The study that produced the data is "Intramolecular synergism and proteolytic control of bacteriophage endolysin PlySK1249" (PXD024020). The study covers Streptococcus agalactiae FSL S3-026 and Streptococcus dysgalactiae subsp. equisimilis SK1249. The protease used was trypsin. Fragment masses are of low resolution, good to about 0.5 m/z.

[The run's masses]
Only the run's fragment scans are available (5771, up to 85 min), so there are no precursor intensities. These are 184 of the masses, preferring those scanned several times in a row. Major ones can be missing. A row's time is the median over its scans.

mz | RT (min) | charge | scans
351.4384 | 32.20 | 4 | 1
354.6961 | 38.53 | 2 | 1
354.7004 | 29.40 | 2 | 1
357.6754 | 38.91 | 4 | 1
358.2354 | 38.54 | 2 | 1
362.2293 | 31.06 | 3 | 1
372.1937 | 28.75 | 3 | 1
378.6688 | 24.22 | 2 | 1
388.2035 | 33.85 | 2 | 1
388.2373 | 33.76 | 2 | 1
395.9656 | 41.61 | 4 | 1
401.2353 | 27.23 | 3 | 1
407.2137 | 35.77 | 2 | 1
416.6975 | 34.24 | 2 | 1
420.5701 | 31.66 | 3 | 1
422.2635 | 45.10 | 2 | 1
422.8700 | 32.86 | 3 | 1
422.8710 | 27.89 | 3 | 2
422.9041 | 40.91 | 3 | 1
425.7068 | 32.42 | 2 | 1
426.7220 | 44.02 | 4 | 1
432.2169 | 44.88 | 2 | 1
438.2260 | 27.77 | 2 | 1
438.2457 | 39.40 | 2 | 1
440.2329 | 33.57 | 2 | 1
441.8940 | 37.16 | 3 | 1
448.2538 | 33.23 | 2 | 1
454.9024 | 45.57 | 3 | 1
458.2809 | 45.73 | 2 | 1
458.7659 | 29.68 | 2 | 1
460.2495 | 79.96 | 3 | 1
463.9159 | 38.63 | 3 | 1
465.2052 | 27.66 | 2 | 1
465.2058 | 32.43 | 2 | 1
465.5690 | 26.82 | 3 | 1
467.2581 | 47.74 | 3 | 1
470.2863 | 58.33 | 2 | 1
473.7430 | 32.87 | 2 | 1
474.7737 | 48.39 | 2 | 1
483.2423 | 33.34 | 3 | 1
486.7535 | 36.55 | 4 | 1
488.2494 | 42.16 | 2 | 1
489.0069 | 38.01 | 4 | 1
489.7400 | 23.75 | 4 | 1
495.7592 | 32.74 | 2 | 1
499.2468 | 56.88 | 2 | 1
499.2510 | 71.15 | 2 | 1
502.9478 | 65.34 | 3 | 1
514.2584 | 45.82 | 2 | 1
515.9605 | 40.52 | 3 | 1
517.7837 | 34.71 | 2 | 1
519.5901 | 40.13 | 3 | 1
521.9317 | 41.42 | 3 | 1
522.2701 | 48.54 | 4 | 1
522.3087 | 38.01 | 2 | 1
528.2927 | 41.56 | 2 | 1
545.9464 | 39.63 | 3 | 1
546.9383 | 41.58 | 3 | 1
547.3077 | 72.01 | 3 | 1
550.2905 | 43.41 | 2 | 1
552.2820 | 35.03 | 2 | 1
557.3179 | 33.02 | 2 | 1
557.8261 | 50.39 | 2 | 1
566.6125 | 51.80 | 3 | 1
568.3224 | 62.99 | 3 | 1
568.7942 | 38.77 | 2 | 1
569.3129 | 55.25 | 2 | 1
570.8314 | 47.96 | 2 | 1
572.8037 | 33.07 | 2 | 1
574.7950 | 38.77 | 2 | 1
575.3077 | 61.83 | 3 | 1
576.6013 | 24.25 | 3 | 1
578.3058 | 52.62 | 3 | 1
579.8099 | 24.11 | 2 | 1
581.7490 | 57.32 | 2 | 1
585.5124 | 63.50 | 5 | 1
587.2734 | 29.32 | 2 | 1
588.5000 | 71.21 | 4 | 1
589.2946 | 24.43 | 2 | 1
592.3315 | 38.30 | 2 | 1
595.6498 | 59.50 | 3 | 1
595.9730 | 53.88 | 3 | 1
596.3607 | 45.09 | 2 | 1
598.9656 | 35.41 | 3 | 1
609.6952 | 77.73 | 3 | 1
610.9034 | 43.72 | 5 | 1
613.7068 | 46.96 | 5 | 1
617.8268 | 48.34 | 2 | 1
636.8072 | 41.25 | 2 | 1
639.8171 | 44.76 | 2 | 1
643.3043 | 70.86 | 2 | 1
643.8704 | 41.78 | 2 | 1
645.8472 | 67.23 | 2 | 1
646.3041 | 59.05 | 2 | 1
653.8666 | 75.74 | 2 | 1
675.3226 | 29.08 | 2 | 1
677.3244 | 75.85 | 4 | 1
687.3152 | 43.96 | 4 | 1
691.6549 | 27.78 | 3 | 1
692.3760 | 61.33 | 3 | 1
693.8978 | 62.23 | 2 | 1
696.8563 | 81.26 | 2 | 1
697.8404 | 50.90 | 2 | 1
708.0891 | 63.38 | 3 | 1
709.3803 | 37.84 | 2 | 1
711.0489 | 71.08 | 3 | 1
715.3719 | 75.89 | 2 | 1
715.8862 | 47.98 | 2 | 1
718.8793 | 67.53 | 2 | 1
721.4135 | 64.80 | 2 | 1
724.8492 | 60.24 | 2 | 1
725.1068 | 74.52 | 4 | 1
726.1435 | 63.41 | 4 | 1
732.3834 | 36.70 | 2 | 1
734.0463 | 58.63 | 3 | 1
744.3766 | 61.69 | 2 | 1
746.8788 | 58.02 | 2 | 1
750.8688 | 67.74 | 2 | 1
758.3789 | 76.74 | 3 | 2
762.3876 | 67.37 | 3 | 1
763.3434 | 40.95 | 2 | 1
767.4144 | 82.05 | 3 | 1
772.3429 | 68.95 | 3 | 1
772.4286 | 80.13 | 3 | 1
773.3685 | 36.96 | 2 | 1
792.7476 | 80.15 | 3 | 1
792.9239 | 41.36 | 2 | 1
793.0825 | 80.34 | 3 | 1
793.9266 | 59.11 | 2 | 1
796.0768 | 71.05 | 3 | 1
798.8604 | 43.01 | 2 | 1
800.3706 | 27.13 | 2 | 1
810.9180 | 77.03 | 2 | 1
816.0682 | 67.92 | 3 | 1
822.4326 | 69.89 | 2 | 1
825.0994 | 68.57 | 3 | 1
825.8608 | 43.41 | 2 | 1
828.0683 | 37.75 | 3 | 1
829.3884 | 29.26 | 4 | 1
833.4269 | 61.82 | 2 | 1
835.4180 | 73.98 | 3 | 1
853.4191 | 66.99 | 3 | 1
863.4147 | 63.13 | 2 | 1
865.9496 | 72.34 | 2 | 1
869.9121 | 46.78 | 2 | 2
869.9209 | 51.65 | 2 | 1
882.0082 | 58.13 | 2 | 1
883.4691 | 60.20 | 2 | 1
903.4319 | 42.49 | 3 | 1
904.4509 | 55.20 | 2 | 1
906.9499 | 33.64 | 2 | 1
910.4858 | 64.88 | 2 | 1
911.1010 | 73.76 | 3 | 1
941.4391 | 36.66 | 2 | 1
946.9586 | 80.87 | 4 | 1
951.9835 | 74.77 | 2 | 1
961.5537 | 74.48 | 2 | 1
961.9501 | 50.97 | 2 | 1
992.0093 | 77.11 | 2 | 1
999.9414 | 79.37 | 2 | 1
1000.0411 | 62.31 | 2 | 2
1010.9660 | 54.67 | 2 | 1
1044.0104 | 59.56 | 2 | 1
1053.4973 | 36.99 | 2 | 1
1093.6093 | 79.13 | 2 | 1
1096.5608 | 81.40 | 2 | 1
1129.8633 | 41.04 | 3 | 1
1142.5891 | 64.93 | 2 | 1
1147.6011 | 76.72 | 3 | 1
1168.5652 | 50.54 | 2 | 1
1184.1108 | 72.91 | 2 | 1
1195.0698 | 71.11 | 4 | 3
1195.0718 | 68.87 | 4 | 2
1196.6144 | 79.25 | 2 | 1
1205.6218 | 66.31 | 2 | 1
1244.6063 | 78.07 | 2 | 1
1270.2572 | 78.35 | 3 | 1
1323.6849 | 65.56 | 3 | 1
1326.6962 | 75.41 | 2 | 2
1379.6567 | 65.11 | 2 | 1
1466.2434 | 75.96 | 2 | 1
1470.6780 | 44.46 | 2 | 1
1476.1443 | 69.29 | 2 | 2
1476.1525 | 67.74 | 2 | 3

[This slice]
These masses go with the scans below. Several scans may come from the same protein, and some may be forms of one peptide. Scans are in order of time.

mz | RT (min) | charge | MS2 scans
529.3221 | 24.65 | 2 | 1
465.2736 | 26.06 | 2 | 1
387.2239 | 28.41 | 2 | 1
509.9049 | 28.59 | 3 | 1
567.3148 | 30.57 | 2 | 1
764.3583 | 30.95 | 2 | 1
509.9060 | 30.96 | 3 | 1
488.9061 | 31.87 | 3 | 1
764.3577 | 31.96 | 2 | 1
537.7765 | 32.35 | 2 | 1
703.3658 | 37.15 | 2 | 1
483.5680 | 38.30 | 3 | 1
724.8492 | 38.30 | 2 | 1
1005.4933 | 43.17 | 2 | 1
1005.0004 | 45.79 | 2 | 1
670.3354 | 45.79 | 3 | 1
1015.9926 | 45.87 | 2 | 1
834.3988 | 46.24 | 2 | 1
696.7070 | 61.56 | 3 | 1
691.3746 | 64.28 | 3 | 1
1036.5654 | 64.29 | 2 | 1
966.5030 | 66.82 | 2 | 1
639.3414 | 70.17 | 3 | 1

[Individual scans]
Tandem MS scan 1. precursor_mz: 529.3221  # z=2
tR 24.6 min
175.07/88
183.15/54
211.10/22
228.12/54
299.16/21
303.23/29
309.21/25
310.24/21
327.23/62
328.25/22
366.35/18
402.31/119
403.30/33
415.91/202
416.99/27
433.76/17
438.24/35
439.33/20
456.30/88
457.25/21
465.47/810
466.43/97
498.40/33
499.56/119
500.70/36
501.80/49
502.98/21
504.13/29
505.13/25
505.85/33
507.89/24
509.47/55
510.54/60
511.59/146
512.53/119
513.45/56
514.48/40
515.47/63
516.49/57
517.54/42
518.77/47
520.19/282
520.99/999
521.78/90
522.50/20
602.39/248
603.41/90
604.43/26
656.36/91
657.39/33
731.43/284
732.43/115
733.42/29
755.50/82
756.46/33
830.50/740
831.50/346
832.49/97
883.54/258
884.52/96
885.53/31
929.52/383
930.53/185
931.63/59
Labelled peaks: 175.07 y1+ | 211.10 b2-NH3+ | 228.12 b2+ | 303.23 y2+ | 309.21 b3-H2O+ | 327.23 b3+ | 402.31 y3+ | 403.30 y3+ 13C | 415.91 y7++ | 438.24 b4-H2O+ | 456.30 b4+ | 457.25 b4+ 13C | 465.47 y8++ | 520.19 precursor-H2O++ | 602.39 y5+ | 603.41 y5+ 13C | 656.36 b6+ | 657.39 b6+ 13C | 731.43 y6+ | 732.43 y6+ 13C | 755.50 b7+ | 756.46 b7+ 13C | 830.50 y7+ | 831.50 y7+ 13C | 883.54 b8+ | 884.52 b8+ 13C | 929.52 y8+ | 930.53 y8+ 13C
Suggested sequence: KVVEAEVKR
Estimated probability: 99%

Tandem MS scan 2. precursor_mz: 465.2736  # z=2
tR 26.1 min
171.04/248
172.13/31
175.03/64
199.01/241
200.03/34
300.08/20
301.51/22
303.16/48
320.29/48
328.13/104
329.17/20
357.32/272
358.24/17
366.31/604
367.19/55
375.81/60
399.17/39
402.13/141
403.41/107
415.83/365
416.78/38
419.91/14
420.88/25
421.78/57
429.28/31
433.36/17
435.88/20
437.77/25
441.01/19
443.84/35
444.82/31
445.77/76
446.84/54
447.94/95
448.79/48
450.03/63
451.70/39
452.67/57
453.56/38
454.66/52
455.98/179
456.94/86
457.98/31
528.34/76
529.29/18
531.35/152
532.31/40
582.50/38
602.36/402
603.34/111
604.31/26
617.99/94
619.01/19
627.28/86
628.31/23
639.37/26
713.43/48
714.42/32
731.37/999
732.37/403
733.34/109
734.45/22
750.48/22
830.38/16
Relative to scan 1, this peptide measures about 128.10 Da lighter. Shared peaks include scan 1's y1+, y2+, y3+, y5+, y6+ and y7++. Shifted by that mass: that scan's b3+ to 199.01 (b2+ here), b4+ to 328.13 (b3+ here), b6+ to 528.34 (b5+ here), b7+ to 627.28 (b6+ here).
Labelled peaks: 171.04 a2+ | 175.03 y1+ | 199.01 b2+ | 300.08 a3+ | 303.16 y2+ | 328.13 b3+ | 357.32 y6-H2O++ | 366.31 y6++ | 399.17 b4+ | 402.13 y3+ | 415.83 y7++ | 455.98 precursor-H2O++ | 528.34 b5+ | 529.29 b5+ 13C | 531.35 y4+ | 532.31 y4+ 13C | 602.36 y5+ | 603.34 y5+ 13C | 627.28 b6+ | 628.31 b6+ 13C | 713.43 y6-H2O+ | 731.37 y6+ | 732.37 y6+ 13C
Suggested sequence: VVEAEVKR
Estimated probability: 99%

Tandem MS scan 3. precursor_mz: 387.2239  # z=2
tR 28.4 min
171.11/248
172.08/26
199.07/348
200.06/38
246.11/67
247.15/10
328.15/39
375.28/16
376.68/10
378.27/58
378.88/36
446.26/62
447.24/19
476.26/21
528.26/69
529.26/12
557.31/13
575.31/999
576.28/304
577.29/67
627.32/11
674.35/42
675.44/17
Against scan 2, this peptide measures about 156.10 Da lighter. Shared peaks include scan 2's b2+, b3+, b5+ and b6+. Moved by the same mass: that scan's y3+ to 246.11 (y2+ here), y4+ to 375.28 (y3+ here), y5+ to 446.26 (y4+ here), y6+ to 575.31 (y5+ here).
Labelled peaks: 171.11 a2+ | 199.07 b2+ | 246.11 y2+ | 328.15 b3+ | 375.28 y3+ | 378.27 precursor-H2O++ | 446.26 y4+ | 447.24 y4+ 13C | 528.26 b5+ | 529.26 b5+ 13C | 557.31 y5-H2O+ | 575.31 y5+ | 576.28 y5+ 13C | 627.32 b6+ | 674.35 y6+ | 675.44 y6+ 13C
Suggested sequence: VVEAEVK
Estimated probability: 99%

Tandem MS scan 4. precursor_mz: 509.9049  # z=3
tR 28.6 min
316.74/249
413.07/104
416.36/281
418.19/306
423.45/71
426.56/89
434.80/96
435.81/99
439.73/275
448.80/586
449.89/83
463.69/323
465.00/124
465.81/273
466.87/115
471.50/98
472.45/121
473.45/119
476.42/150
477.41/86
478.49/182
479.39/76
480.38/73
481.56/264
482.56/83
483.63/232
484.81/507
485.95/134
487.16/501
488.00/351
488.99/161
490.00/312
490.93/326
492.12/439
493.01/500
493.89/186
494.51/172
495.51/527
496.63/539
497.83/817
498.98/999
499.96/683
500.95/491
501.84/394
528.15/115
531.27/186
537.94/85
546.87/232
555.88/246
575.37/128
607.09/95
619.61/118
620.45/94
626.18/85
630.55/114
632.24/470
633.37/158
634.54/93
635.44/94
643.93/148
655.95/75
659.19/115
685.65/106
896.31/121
Labelled peaks: 418.19 y3+ | 448.80 b8++ | 498.98 b9++ | 531.27 y4+ | 555.88 b10++ | 632.24 y5+ | 633.37 y5+ 13C | 655.95 y11-H2O++ | 896.31 b8+
Suggested sequence: AQHEEDSVTLQDR
Estimated probability: 98%

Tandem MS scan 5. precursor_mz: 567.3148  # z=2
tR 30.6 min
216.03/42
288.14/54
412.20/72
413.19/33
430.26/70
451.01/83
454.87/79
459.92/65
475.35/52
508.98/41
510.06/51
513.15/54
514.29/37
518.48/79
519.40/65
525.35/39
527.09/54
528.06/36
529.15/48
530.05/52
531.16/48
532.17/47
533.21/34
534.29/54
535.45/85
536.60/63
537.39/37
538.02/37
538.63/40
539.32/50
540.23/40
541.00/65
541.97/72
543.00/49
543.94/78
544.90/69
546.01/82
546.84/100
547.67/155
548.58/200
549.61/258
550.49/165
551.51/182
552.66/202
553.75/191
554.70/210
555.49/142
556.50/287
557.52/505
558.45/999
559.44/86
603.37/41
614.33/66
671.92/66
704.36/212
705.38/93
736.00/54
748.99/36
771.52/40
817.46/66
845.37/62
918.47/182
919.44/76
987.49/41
Labelled peaks: 216.03 b2+ | 412.20 b4-H2O+ | 430.26 b4+ | 451.01 y8-H2O++ | 475.35 y4+ | 558.45 precursor-H2O++ | 603.37 y5+ | 704.36 y6+ | 705.38 y6+ 13C | 817.46 y7+ | 918.47 y8+ | 919.44 y8+ 13C | 987.49 b9+
Suggested sequence: TNTITQTQVK
Estimated probability: 99%

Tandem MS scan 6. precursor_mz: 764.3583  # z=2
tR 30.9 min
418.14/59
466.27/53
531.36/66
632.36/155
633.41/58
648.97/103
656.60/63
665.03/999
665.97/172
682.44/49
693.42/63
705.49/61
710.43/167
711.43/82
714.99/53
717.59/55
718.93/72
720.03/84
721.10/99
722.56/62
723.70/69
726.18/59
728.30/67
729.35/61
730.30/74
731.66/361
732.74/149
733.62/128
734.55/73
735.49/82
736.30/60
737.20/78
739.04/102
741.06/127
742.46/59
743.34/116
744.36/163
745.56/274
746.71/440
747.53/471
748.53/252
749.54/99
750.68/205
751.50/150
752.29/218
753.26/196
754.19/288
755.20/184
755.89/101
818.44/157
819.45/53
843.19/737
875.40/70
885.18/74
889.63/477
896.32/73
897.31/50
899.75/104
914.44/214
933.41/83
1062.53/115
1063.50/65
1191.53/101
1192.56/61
The same neutral mass as scan 4, in a different charge state, but 2 min later. Recurring here: that scan's b8+, y3+, y4+ and y5+.
Labelled peaks: 418.14 y3+ | 466.27 b4+ | 531.36 y4+ | 632.36 y5+ | 633.41 y5+ 13C | 665.03 y11++ | 693.42 b6-NH3+ | 710.43 b6+ | 711.43 b6+ 13C | 720.03 y12-H2O++ | 731.66 y6+ | 732.74 y6+ 13C | 818.44 y7+ | 819.45 y7+ 13C | 896.32 b8+ | 897.31 b8+ 13C | 933.41 y8+ | 1062.53 y9+ | 1063.50 y9+ 13C | 1191.53 y10+ | 1192.56 y10+ 13C
Suggested sequence: AQHEEDSVTLQDR
Estimated probability: 99%

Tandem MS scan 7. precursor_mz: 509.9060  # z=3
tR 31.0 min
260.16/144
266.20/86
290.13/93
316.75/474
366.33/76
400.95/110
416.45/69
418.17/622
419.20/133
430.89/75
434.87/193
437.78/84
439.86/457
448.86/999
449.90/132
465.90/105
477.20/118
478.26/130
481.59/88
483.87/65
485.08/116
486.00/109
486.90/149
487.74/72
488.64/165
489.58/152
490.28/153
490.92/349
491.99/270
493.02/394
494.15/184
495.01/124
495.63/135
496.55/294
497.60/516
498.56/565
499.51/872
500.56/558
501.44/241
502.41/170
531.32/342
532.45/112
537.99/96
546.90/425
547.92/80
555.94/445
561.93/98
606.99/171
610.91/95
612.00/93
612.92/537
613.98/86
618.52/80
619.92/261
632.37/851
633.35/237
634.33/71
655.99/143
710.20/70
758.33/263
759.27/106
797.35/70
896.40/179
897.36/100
The same precursor as scan 4, but 2 min later. Shared peaks include that scan's b8+, b8++, b10++, y3+, y4+ and y5+.
Labelled peaks: 290.13 y2+ | 316.75 y5++ | 366.33 y6++ | 418.17 y3+ | 419.20 y3+ 13C | 439.86 b8-H2O++ | 448.86 b8++ | 499.51 b9++ | 531.32 y4+ | 532.45 y4+ 13C | 546.90 b10-H2O++ | 555.94 b10++ | 619.92 b11++ | 632.37 y5+ | 633.35 y5+ 13C | 710.20 b6+ | 797.35 b7+ | 896.40 b8+ | 897.36 b8+ 13C
Suggested sequence: AQHEEDSVTLQDR
Estimated probability: 99%

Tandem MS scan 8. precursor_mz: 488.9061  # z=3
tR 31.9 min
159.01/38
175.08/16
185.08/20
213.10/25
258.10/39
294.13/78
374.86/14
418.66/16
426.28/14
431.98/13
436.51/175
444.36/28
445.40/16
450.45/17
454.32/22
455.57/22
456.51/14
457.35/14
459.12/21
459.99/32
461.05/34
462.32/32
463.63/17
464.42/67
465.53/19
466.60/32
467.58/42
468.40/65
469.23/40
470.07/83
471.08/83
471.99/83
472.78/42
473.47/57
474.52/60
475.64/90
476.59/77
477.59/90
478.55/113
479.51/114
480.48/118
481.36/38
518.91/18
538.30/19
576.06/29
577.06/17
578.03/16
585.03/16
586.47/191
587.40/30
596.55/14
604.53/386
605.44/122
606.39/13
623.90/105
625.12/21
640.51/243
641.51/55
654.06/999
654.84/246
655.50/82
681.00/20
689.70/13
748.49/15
Labelled peaks: 159.01 b2+ | 258.10 b3+ | 294.13 y2+ | 436.51 y12+++ | 464.42 b10++ | 576.06 y10++ | 586.47 b12++ | 604.53 y11++ | 654.06 y12++
Suggested sequence: SAVGNGVDKVEDM[Oxidation]K
Estimated probability: 99%

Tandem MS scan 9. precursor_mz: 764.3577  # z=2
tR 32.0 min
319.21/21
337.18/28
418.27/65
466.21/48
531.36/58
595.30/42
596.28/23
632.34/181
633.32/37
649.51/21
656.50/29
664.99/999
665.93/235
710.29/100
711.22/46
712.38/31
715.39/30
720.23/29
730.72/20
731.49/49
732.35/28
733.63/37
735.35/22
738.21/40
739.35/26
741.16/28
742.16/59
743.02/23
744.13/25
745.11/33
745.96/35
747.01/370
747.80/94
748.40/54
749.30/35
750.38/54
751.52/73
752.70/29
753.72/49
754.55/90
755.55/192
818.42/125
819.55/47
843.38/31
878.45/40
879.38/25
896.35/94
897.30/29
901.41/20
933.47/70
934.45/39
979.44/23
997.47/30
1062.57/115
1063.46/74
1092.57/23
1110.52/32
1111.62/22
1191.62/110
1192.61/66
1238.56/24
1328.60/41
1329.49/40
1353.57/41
The same precursor as scan 6. Recurring here: that scan's y4+, y5+, y6+, y7+, y8+, y9+, y10+ and y11++.
Labelled peaks: 319.21 b3-H2O+ | 337.18 b3+ | 418.27 y3+ | 466.21 b4+ | 531.36 y4+ | 595.30 b5+ | 632.34 y5+ | 633.32 y5+ 13C | 664.99 y11++ | 710.29 b6+ | 711.22 b6+ 13C | 731.49 y6+ | 732.35 y6+ 13C | 755.55 precursor-H2O++ | 818.42 y7+ | 819.55 y7+ 13C | 878.45 b8-H2O+ | 896.35 b8+ | 897.30 b8+ 13C | 933.47 y8+ | 934.45 y8+ 13C | 979.44 b9-H2O+ | 997.47 b9+ | 1062.57 y9+ | 1063.46 y9+ 13C | 1092.57 b10-H2O+ | 1110.52 b10+ | 1111.62 b10+ 13C | 1191.62 y10+ | 1192.61 y10+ 13C | 1238.56 b11+ | 1328.60 y11+ | 1329.49 y11+ 13C | 1353.57 b12+
Suggested sequence: AQHEEDSVTLQDR
Estimated probability: 99%

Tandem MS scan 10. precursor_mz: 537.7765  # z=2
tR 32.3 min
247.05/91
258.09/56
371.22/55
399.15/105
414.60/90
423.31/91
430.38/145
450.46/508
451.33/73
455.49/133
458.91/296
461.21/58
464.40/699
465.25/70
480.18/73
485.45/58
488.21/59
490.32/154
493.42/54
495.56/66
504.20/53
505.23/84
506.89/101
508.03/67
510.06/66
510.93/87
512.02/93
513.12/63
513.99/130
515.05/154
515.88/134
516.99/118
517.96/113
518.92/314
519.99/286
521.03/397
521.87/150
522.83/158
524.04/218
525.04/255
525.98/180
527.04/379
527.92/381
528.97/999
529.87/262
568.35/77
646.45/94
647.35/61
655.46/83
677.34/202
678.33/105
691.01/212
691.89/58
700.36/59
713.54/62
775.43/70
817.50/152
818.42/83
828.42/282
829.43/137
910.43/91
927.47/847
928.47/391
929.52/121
Compared with scan 8, the neutral mass is about 390.16 Da lighter. The peaks in common include that scan's b3+ and b10++. Moved by the same mass, divided by the ion's charge: scan 8's y12++ to 458.91 (y9++ here).
Labelled peaks: 247.05 y2+ | 258.09 b3+ | 458.91 y9++ | 464.40 b10++ | 490.32 y4+ | 528.97 precursor-H2O++ | 568.35 b7-NH3+ | 646.45 y6+ | 700.36 b8+ | 817.50 y8+ | 818.42 y8+ 13C | 828.42 b9+ | 829.43 b9+ 13C | 910.43 b10-NH3+ | 927.47 b10+ | 928.47 b10+ 13C
Suggested sequence: SAVGNGVDKVE
Estimated probability: 98%

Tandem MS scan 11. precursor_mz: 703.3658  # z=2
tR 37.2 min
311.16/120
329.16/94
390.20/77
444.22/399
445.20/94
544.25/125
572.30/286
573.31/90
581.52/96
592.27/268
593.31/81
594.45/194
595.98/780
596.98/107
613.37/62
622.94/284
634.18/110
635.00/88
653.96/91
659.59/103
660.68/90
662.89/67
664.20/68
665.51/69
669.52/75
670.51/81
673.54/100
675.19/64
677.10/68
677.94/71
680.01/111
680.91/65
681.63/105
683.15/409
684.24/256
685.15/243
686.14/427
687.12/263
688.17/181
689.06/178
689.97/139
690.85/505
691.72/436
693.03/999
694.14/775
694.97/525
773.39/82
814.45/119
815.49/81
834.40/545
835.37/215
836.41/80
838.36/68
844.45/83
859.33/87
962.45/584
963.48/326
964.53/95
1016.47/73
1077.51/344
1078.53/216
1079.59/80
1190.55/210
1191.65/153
Labelled peaks: no assignments
Suggested sequence: no confident match

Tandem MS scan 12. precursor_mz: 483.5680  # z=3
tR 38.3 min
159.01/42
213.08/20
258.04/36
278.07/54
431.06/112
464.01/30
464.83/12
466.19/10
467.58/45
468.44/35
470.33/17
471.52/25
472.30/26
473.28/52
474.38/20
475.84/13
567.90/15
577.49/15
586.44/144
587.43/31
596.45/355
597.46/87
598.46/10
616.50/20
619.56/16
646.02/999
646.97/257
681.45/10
Against scan 8, the neutral mass is about 16.01 Da lighter. The peaks in common include that scan's b2+, b3+ and b12++. Shifted by that mass, divided by the ion's charge: that scan's y2+ to 278.07, y11++ to 596.45, y12++ to 646.02, y12+++ to 431.06.
Labelled peaks: 159.01 b2+ | 258.04 b3+ | 278.07 y2+ | 431.06 y12+++ | 473.28 y8-H2O++ | 586.44 b12++ | 596.45 y11++ | 646.02 y12++
Suggested sequence: SAVGNGVDKVEDMK
Estimated probability: 90%

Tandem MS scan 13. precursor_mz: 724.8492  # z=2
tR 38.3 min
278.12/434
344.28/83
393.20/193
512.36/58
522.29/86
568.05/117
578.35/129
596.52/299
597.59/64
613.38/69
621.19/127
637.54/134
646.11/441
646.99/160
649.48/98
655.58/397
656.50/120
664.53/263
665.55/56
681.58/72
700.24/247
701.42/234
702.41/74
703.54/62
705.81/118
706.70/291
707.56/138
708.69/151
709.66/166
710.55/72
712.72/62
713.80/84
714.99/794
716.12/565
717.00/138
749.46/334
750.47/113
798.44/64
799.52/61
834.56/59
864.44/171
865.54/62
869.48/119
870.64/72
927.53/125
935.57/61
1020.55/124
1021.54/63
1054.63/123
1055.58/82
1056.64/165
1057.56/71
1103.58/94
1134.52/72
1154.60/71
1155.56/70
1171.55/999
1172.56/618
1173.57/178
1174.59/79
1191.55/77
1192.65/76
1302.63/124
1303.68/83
Same neutral mass as scan 12, at another charge and at about the same time. The peaks in common include scan 12's y2+, y11++ and y12++.
Labelled peaks: 278.12 y2+ | 393.20 y3+ | 522.29 y4+ | 568.05 y10++ | 596.52 y11++ | 621.19 y5+ | 646.11 y12++ | 681.58 y13++ | 700.24 b8+ | 749.46 y6+ | 750.47 y6+ 13C | 864.44 y7+ | 865.54 y7+ 13C | 927.53 b10+ | 1020.55 y9+ | 1021.54 y9+ 13C | 1056.64 b11+ | 1057.56 b11+ 13C | 1134.52 y10+ | 1154.60 b12-NH3+ | 1171.55 b12+ | 1172.56 b12+ 13C | 1191.55 y11+ | 1302.63 b13+ | 1303.68 b13+ 13C
Suggested sequence: SAVGNGVDKVEDMK
Estimated probability: 90%

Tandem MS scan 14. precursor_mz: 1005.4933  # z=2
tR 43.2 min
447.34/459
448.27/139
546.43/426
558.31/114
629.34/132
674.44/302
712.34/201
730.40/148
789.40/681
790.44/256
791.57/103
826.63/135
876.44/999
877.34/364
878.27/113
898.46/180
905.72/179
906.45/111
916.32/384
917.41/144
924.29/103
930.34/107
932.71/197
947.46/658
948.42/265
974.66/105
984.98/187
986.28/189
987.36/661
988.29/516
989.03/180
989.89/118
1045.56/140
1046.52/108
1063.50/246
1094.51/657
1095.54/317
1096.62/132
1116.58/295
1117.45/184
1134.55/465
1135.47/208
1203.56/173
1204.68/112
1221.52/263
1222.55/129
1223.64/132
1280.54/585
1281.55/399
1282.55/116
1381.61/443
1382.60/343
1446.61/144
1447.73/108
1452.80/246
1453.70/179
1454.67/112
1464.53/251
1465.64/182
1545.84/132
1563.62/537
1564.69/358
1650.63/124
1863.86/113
Labelled peaks: 447.34 y4+ | 448.27 y4+ 13C | 546.43 y5+ | 558.31 b6+ | 629.34 b7+ | 674.44 y6+ | 712.34 b8-H2O+ | 730.40 b8+ | 789.40 y7+ | 790.44 y7+ 13C | 826.63 y16++ | 876.44 y8+ | 877.34 y8+ 13C | 898.46 b10-H2O+ | 905.72 y18++ | 916.32 b10+ | 917.41 b10+ 13C | 930.34 y9-NH3+ | 947.46 y9+ | 948.42 y9+ 13C | 1045.56 b11-H2O+ | 1046.52 b11-H2O+ 13C | 1063.50 b11+ | 1094.51 y10+ | 1095.54 y10+ 13C | 1116.58 b12-H2O+ | 1134.55 b12+ | 1135.47 b12+ 13C | 1203.56 b13-H2O+ | 1204.68 b13-H2O+ 13C | 1221.52 b13+ | 1222.55 b13+ 13C | 1223.64 y11+ | 1280.54 y12+ | 1281.55 y12+ 13C | 1381.61 y13+ | 1382.60 y13+ 13C | 1446.61 b15-H2O+ | 1447.73 b15-H2O+ 13C | 1452.80 y14+ | 1453.70 y14+ 13C | 1464.53 b15+ | 1465.64 b15+ 13C | 1563.62 b16+ | 1564.69 b16+ 13C | 1650.63 b17+ | 1863.86 b19+
Suggested sequence: VTSAAQATGEFASN[Deamidated]QVSNVK
Estimated probability: 90%
Alternatives: VTSAAQATGEFASNQ[Deamidated]VSNVK (10%)

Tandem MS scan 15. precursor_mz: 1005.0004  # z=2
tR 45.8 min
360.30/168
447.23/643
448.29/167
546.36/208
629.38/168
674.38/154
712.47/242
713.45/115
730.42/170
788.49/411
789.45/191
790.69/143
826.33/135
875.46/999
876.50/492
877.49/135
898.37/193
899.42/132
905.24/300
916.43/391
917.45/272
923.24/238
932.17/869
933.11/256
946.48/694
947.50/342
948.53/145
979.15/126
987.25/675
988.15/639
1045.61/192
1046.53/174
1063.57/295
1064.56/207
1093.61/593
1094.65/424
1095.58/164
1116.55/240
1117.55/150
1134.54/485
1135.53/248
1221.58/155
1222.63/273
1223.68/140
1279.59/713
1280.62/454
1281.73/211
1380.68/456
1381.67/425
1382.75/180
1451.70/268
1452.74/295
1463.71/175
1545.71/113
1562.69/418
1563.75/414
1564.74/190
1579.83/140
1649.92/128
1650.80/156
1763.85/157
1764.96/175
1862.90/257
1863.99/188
Compared with scan 14, this peptide measures about 0.99 Da lighter. The peaks in common include that scan's b10+, b11+, b12+, b13+, y4+, y5+, y6+ and y18++.
Labelled peaks: 360.30 y3+ | 447.23 y4+ | 448.29 y4+ 13C | 546.36 y5+ | 629.38 b7+ | 674.38 y6+ | 712.47 b8-H2O+ | 713.45 b8-H2O+ 13C | 730.42 b8+ | 788.49 y7+ | 789.45 y7+ 13C | 875.46 y8+ | 876.50 y8+ 13C | 898.37 b10-H2O+ | 905.24 y18++ | 916.43 b10+ | 917.45 b10+ 13C | 946.48 y9+ | 947.50 y9+ 13C | 1063.57 b11+ | 1064.56 b11+ 13C | 1093.61 y10+ | 1094.65 y10+ 13C | 1116.55 b12-H2O+ | 1134.54 b12+ | 1135.53 b12+ 13C | 1221.58 b13+ | 1222.63 y11+ | 1223.68 y11+ 13C | 1279.59 y12+ | 1280.62 y12+ 13C | 1380.68 y13+ | 1381.67 y13+ 13C | 1451.70 y14+ | 1452.74 y14+ 13C | 1463.71 b15+ | 1545.71 b16-NH3+ | 1562.69 b16+ | 1563.75 b16+ 13C | 1579.83 y15+ | 1649.92 b17+ | 1650.80 y16+ | 1763.85 b18+ | 1764.96 b18+ 13C | 1862.90 b19+ | 1863.99 b19+ 13C
Suggested sequence: VTSAAQATGEFASNQVSNVK
Estimated probability: 99%

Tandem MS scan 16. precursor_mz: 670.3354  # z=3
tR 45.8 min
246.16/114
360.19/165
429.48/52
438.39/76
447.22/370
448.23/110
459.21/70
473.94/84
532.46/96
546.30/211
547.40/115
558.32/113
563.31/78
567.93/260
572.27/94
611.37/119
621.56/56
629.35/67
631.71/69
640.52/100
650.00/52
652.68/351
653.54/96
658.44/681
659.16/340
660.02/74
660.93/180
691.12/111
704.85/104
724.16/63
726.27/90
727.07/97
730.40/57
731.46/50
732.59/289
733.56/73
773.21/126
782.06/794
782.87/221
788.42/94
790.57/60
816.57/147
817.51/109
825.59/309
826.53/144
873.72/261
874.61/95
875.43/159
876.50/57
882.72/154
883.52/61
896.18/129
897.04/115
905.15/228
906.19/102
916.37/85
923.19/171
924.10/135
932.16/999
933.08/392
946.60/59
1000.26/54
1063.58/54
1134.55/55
Same neutral mass as scan 15, at another charge and at about the same time. Shared peaks include scan 15's b11+, b12+, y3+, y4+, y5+, y7+, y8+ and y18++.
Labelled peaks: 246.16 y2+ | 360.19 y3+ | 438.39 y8++ | 447.22 y4+ | 448.23 y4+ 13C | 473.94 y9++ | 532.46 b11++ | 546.30 y5+ | 558.32 b6+ | 567.93 b12++ | 611.37 b13++ or b7-H2O+ | 629.35 b7+ | 640.52 y12++ | 659.16 b14-H2O++ | 691.12 y13++ | 726.27 y14++ | 730.40 b8+ | 732.59 b15++ | 782.06 b16++ | 788.42 y7+ | 790.57 y15++ | 816.57 b17-H2O++ | 825.59 b17++ | 875.43 y8+ | 876.50 y8+ 13C | 882.72 b18++ | 905.15 y18++ | 916.37 b10+ | 923.19 b19-H2O++ | 932.16 b19++ | 1063.58 b11+ | 1134.55 b12+
Suggested sequence: VTSAAQATGEFASNQVSNVK
Estimated probability: 99%

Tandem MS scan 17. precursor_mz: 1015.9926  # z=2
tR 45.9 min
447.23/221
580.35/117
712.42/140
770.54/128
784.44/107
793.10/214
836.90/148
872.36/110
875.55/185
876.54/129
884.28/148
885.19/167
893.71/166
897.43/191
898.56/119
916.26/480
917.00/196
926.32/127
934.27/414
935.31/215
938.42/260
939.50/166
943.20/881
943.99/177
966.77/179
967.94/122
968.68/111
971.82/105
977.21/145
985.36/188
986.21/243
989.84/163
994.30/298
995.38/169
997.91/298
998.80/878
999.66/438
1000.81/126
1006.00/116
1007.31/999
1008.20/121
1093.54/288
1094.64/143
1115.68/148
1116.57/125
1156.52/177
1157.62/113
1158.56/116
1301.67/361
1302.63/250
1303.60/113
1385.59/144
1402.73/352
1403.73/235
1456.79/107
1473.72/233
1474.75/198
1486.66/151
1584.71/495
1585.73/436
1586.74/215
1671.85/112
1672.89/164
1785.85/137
Against scan 15, the neutral mass is about 21.98 Da heavier. Recurring here: that scan's y4+, y8+ and y10+. Moved by the same mass: scan 15's b10+ to 938.42, b12+ to 1156.52, b16+ to 1584.71, b17+ to 1671.85, b18+ to 1785.85.
Labelled peaks: 447.23 y4+ | 712.42 b8-H2O+ | 836.90 y16++ | 872.36 y17++ | 875.55 y8+ | 876.54 y8+ 13C | 916.26 y18++ | 938.42 b10+ | 939.50 b10+ 13C | 1007.31 precursor-H2O++ | 1093.54 y10+ | 1094.64 y10+ 13C | 1156.52 b12+ | 1157.62 b12+ 13C | 1301.67 y12+ | 1302.63 y12+ 13C | 1385.59 y13-NH3+ | 1402.73 y13+ | 1403.73 y13+ 13C | 1473.72 y14+ | 1474.75 y14+ 13C | 1584.71 b16+ | 1585.73 b16+ 13C | 1671.85 b17+ | 1672.89 y16+ | 1785.85 b18+
Suggested sequence: VTSAAQATGEFASNQVSNVK plus a sodium ion in place of a proton (+21.982 Da), site not determined
Estimated probability: 90%

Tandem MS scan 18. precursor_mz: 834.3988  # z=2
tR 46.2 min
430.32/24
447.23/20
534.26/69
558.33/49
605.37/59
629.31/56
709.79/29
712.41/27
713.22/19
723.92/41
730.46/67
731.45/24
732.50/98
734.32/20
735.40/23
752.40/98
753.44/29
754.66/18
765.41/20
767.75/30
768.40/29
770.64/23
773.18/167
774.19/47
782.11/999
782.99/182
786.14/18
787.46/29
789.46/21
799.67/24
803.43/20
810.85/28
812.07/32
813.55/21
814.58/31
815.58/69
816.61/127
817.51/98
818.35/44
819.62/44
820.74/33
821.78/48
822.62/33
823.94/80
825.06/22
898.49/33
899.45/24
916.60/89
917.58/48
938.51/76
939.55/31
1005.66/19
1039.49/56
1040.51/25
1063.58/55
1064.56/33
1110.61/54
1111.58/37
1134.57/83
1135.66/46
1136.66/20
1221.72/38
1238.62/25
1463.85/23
Compared with scan 16, this peptide measures about 341.20 Da lighter. The peaks in common include scan 16's b6+, b7+, b8+, b10+, b11+ and b12+. Moved by the same mass: that scan's y7+ to 447.23 (y4+ here), y8+ to 534.26 (y5+ here).
Labelled peaks: 430.32 b5+ | 447.23 y4+ | 534.26 y5+ | 558.33 b6+ | 605.37 y6+ | 629.31 b7+ | 712.41 b8-H2O+ | 730.46 b8+ | 731.45 b8+ 13C | 734.32 y7-H2O+ | 735.40 y7-NH3+ | 752.40 y7+ | 753.44 y7+ 13C | 787.46 b9+ | 898.49 b10-H2O+ | 916.60 b10+ | 917.58 b10+ 13C | 938.51 y9+ | 939.55 y9+ 13C | 1039.49 y10+ | 1040.51 y10+ 13C | 1063.58 b11+ | 1064.56 b11+ 13C | 1110.61 y11+ | 1111.58 y11+ 13C | 1134.57 b12+ | 1135.66 b12+ 13C | 1221.72 b13+ | 1238.62 y12+ | 1463.85 b15+
Suggested sequence: VTSAAQATGEFASNQVS
Estimated probability: 99%

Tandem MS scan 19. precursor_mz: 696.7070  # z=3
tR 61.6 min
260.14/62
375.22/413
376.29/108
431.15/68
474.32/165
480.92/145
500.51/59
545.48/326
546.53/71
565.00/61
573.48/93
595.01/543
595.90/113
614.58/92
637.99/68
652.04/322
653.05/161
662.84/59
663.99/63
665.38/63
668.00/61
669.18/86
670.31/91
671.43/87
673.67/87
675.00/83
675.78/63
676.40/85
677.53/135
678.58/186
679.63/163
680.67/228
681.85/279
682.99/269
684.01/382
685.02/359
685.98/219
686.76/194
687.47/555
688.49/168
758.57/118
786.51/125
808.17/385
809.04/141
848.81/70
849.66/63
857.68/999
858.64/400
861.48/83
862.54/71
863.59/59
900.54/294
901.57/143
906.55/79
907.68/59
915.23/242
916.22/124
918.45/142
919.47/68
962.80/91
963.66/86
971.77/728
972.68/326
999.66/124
Labelled peaks: 260.14 y2+ | 375.22 y3+ | 376.29 y3+ 13C | 431.15 b7++ | 474.32 y4+ | 480.92 b8++ | 500.51 y9++ | 545.48 b9++ | 565.00 y10++ | 573.48 y5+ | 595.01 b10++ | 614.58 y11++ | 652.04 b11++ | 663.99 y12++ | 670.31 y6-NH3+ | 687.47 y6+ | 688.49 y6+ 13C | 758.57 b13++ | 786.51 y7+ | 808.17 b14++ | 857.68 b15++ | 861.48 b7+ | 900.54 y8+ | 901.57 y8+ 13C | 915.23 b16++ | 971.77 b17++ | 999.66 y9+
Suggested sequence: RM[Oxidation]TDLEVVEVNVNVVDIK
Estimated probability: 99%

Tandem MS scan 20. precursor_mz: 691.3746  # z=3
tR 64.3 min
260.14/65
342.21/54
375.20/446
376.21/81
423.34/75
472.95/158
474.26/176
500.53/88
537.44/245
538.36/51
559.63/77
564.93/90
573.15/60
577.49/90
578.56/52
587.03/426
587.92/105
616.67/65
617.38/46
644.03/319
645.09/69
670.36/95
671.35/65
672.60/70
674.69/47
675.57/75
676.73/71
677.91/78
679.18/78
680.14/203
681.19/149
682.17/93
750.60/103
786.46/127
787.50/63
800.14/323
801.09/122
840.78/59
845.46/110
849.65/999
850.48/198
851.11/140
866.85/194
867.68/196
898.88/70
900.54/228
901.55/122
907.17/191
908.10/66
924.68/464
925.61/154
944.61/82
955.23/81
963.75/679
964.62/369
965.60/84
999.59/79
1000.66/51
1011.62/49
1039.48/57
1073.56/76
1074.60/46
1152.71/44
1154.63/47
Compared with scan 19, the neutral mass is about 16.00 Da lighter. The peaks in common include scan 19's y3+, y4+, y7+, y8+, y9+, y9++ and y10++. Moved by the same mass, divided by the ion's charge: scan 19's b7+ to 845.46, b7++ to 423.34, b8++ to 472.95, b9++ to 537.44, b10++ to 587.03.
Labelled peaks: 375.20 y3+ | 376.21 y3+ 13C | 423.34 b7++ | 472.95 b8++ | 474.26 y4+ | 500.53 y9++ | 537.44 b9++ | 564.93 y10++ | 587.03 b10++ | 617.38 b5+ | 644.03 b11++ | 670.36 y6-NH3+ | 750.60 b13++ | 786.46 y7+ | 787.50 y7+ 13C | 800.14 b14++ | 845.46 b7+ | 849.65 b15++ | 900.54 y8+ | 901.55 y8+ 13C | 907.17 b16++ | 944.61 b8+ | 963.75 b17++ | 999.59 y9+ | 1000.66 y9+ 13C | 1073.56 b9+ | 1074.60 b9+ 13C | 1154.63 b10-H2O+
Suggested sequence: RMTDLEVVEVNVNVVDIK
Estimated probability: 99%

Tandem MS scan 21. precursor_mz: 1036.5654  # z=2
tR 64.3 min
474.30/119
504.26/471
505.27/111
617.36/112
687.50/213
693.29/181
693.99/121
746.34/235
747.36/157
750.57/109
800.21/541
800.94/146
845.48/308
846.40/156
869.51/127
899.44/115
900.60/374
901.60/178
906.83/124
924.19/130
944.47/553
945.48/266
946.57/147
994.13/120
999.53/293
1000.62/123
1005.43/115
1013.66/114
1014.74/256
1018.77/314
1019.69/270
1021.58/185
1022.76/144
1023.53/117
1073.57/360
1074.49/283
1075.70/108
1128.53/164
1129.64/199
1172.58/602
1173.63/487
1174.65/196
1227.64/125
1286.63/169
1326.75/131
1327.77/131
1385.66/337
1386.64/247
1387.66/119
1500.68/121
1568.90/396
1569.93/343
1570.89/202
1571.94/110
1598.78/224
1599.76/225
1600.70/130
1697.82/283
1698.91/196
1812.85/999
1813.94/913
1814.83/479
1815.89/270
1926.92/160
The same neutral mass as scan 20, at another charge and at about the same time. Recurring here: that scan's b7+, b8+, b9+, b13++, b14++, y4+, y8+ and y9+.
Labelled peaks: 474.30 y4+ | 504.26 b4+ | 505.27 b4+ 13C | 617.36 b5+ | 687.50 y6+ | 746.34 b6+ | 750.57 b13++ | 800.21 b14++ | 845.48 b7+ | 846.40 b7+ 13C | 900.60 y8+ | 901.60 y8+ 13C | 944.47 b8+ | 945.48 b8+ 13C | 999.53 y9+ | 1000.62 y9+ 13C | 1073.57 b9+ | 1074.49 b9+ 13C | 1128.53 y10+ | 1172.58 b10+ | 1173.63 b10+ 13C | 1227.64 y11+ | 1286.63 b11+ | 1326.75 y12+ | 1327.77 y12+ 13C | 1385.66 b12+ | 1386.64 b12+ 13C | 1568.90 y14+ | 1569.93 y14+ 13C | 1598.78 b14+ | 1599.76 b14+ 13C | 1697.82 b15+ | 1698.91 b15+ 13C | 1812.85 b16+ | 1813.94 b16+ 13C
Suggested sequence: RMTDLEVVEVNVNVVDIK
Estimated probability: 90%

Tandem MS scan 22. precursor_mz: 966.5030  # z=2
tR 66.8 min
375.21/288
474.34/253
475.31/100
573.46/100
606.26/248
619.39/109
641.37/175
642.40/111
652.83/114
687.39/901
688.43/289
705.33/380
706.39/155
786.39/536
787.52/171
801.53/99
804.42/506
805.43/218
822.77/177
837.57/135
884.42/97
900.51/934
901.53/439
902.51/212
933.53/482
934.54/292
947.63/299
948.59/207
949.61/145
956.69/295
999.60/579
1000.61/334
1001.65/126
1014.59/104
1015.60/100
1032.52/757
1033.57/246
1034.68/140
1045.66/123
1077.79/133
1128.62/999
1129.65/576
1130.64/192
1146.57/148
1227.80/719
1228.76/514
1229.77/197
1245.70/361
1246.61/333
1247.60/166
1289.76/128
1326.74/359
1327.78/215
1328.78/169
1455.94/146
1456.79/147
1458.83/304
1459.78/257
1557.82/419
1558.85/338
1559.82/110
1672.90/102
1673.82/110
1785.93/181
Relative to scan 19, this peptide measures about 156.11 Da lighter. Shared peaks include scan 19's y3+, y4+, y5+, y6+, y8+ and y9+. Moved by the same mass: scan 19's b7+ to 705.33 (b6+ here).
Labelled peaks: 375.21 y3+ | 474.34 y4+ | 475.31 y4+ 13C | 573.46 y5+ | 606.26 b5+ | 687.39 y6+ | 688.43 y6+ 13C | 705.33 b6+ | 706.39 b6+ 13C | 786.39 y7+ or b7-H2O+ | 804.42 b7+ | 805.43 b7+ 13C | 900.51 y8+ | 901.53 y8+ 13C | 933.53 b8+ | 934.54 b8+ 13C | 999.60 y9+ | 1000.61 y9+ 13C | 1014.59 b9-H2O+ | 1032.52 b9+ | 1033.57 b9+ 13C | 1128.62 y10+ | 1129.65 y10+ 13C | 1146.57 b10+ | 1227.80 y11+ | 1228.76 y11+ 13C | 1245.70 b11+ | 1246.61 b11+ 13C | 1326.74 y12+ | 1327.78 y12+ 13C | 1455.94 y13+ | 1456.79 y13+ 13C | 1458.83 b13+ | 1459.78 b13+ 13C | 1557.82 b14+ | 1558.85 b14+ 13C | 1672.90 b15+ | 1673.82 b15+ 13C | 1785.93 b16+
Suggested sequence: M[Oxidation]TDLEVVEVNVNVVDIK
Estimated probability: 99%

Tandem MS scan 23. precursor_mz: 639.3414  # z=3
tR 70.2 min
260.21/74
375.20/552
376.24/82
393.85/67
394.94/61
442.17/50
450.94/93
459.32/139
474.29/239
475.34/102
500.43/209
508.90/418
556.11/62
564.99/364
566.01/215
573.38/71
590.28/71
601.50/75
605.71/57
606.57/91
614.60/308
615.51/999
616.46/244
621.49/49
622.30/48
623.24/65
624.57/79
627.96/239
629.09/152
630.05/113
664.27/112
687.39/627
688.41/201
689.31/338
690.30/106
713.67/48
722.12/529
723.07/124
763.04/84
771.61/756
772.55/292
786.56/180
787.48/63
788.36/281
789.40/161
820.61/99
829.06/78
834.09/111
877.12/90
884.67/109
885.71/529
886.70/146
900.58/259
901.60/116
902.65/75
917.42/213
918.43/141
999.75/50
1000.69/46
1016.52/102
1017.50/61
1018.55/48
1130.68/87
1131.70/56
Against scan 22, the neutral mass is about 15.99 Da lighter. The peaks in common include scan 22's y3+, y4+, y5+, y6+ and y8+. Shifted by that mass: that scan's b5+ to 590.28, b6+ to 689.31, b7+ to 788.36, b8+ to 917.42, b9+ to 1016.52.
Labelled peaks: 260.21 y2+ | 375.20 y3+ | 376.24 y3+ 13C | 393.85 y7++ | 450.94 y8++ | 459.32 b8++ | 474.29 y4+ | 475.34 y4+ 13C | 500.43 y9++ | 508.90 b9++ | 564.99 y10++ | 573.38 y5+ | 590.28 b5+ | 614.60 y11++ | 615.51 b11++ | 687.39 y6+ | 688.41 y6+ 13C | 689.31 b6+ | 690.30 b6+ 13C | 722.12 b13++ | 771.61 b14++ | 786.56 y7+ | 787.48 y7+ 13C | 788.36 b7+ | 789.40 b7+ 13C | 829.06 b15++ | 885.71 b16++ | 900.58 y8+ | 901.60 y8+ 13C | 917.42 b8+ | 918.43 b8+ 13C | 1016.52 b9+ | 1017.50 b9+ 13C | 1130.68 b10+ | 1131.70 b10+ 13C
Suggested sequence: MTDLEVVEVNVNVVDIK
Estimated probability: 99%

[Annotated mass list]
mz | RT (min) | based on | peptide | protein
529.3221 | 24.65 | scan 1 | KVVEAEVKR | Stress response regulator gls24 homolog (I7ISQ2)
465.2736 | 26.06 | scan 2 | VVEAEVKR | Stress response regulator gls24 homolog (I7ISQ2)
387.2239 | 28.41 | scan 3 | VVEAEVK | Stress response regulator gls24 homolog (I7ISQ2)
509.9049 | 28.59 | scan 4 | AQHEEDSVTLQDR | Stress response regulator gls24 homolog (I7ISQ2)
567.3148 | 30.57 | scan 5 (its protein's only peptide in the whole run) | TNTITQTQVK | Parvulin-like peptidyl-prolyl isomerase (A0AB38VLC7) (rests on one peptide)
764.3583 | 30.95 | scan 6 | AQHEEDSVTLQDR | Stress response regulator gls24 homolog (I7ISQ2)
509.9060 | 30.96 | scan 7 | AQHEEDSVTLQDR | Stress response regulator gls24 homolog (I7ISQ2)
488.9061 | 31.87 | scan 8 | SAVGNGVDKVEDM[Oxidation]K | Stress response regulator gls24 homolog (I7ISQ2)
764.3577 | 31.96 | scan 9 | AQHEEDSVTLQDR | Stress response regulator gls24 homolog (I7ISQ2)
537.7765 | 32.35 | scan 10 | SAVGNGVDKVE | Stress response regulator gls24 homolog (I7ISQ2)
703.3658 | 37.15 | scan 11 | no label | -
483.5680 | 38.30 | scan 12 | SAVGNGVDKVEDMK | Stress response regulator gls24 homolog (I7ISQ2)
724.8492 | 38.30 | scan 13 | SAVGNGVDKVEDMK | Stress response regulator gls24 homolog (I7ISQ2)
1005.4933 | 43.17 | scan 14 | VTSAAQATGEFASN[Deamidated]QVSNVK (site uncertain) | Stress response regulator gls24 homolog (I7ISQ2)
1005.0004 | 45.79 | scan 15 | VTSAAQATGEFASNQVSNVK | Stress response regulator gls24 homolog (I7ISQ2)
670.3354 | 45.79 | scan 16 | VTSAAQATGEFASNQVSNVK | Stress response regulator gls24 homolog (I7ISQ2)
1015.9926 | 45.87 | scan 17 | VTSAAQATGEFASNQVSNVK, carrying a sodium ion in place of a proton (+21.982 Da) at an undetermined site | Stress response regulator gls24 homolog (I7ISQ2)
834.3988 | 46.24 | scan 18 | VTSAAQATGEFASNQVS | Stress response regulator gls24 homolog (I7ISQ2)
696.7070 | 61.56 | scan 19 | RM[Oxidation]TDLEVVEVNVNVVDIK | Stress response regulator gls24 homolog (I7ISQ2)
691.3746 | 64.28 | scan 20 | RMTDLEVVEVNVNVVDIK | Stress response regulator gls24 homolog (I7ISQ2)
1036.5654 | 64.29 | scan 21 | RMTDLEVVEVNVNVVDIK | Stress response regulator gls24 homolog (I7ISQ2)
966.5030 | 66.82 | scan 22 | M[Oxidation]TDLEVVEVNVNVVDIK | Stress response regulator gls24 homolog (I7ISQ2)
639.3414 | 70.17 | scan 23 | MTDLEVVEVNVNVVDIK | Stress response regulator gls24 homolog (I7ISQ2)

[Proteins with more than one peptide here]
- Scans 1, 2, 3, 4, 6, 7, 8, 9, 10, 12, 13, 14, 15, 16, 17, 18, 19, 20, 21, 22 and 23: 10 peptides of Stress response regulator gls24 homolog (BM110_ORF1204, I7ISQ2). These scans cover residues 100-125 and 128-174 of its 180 residues.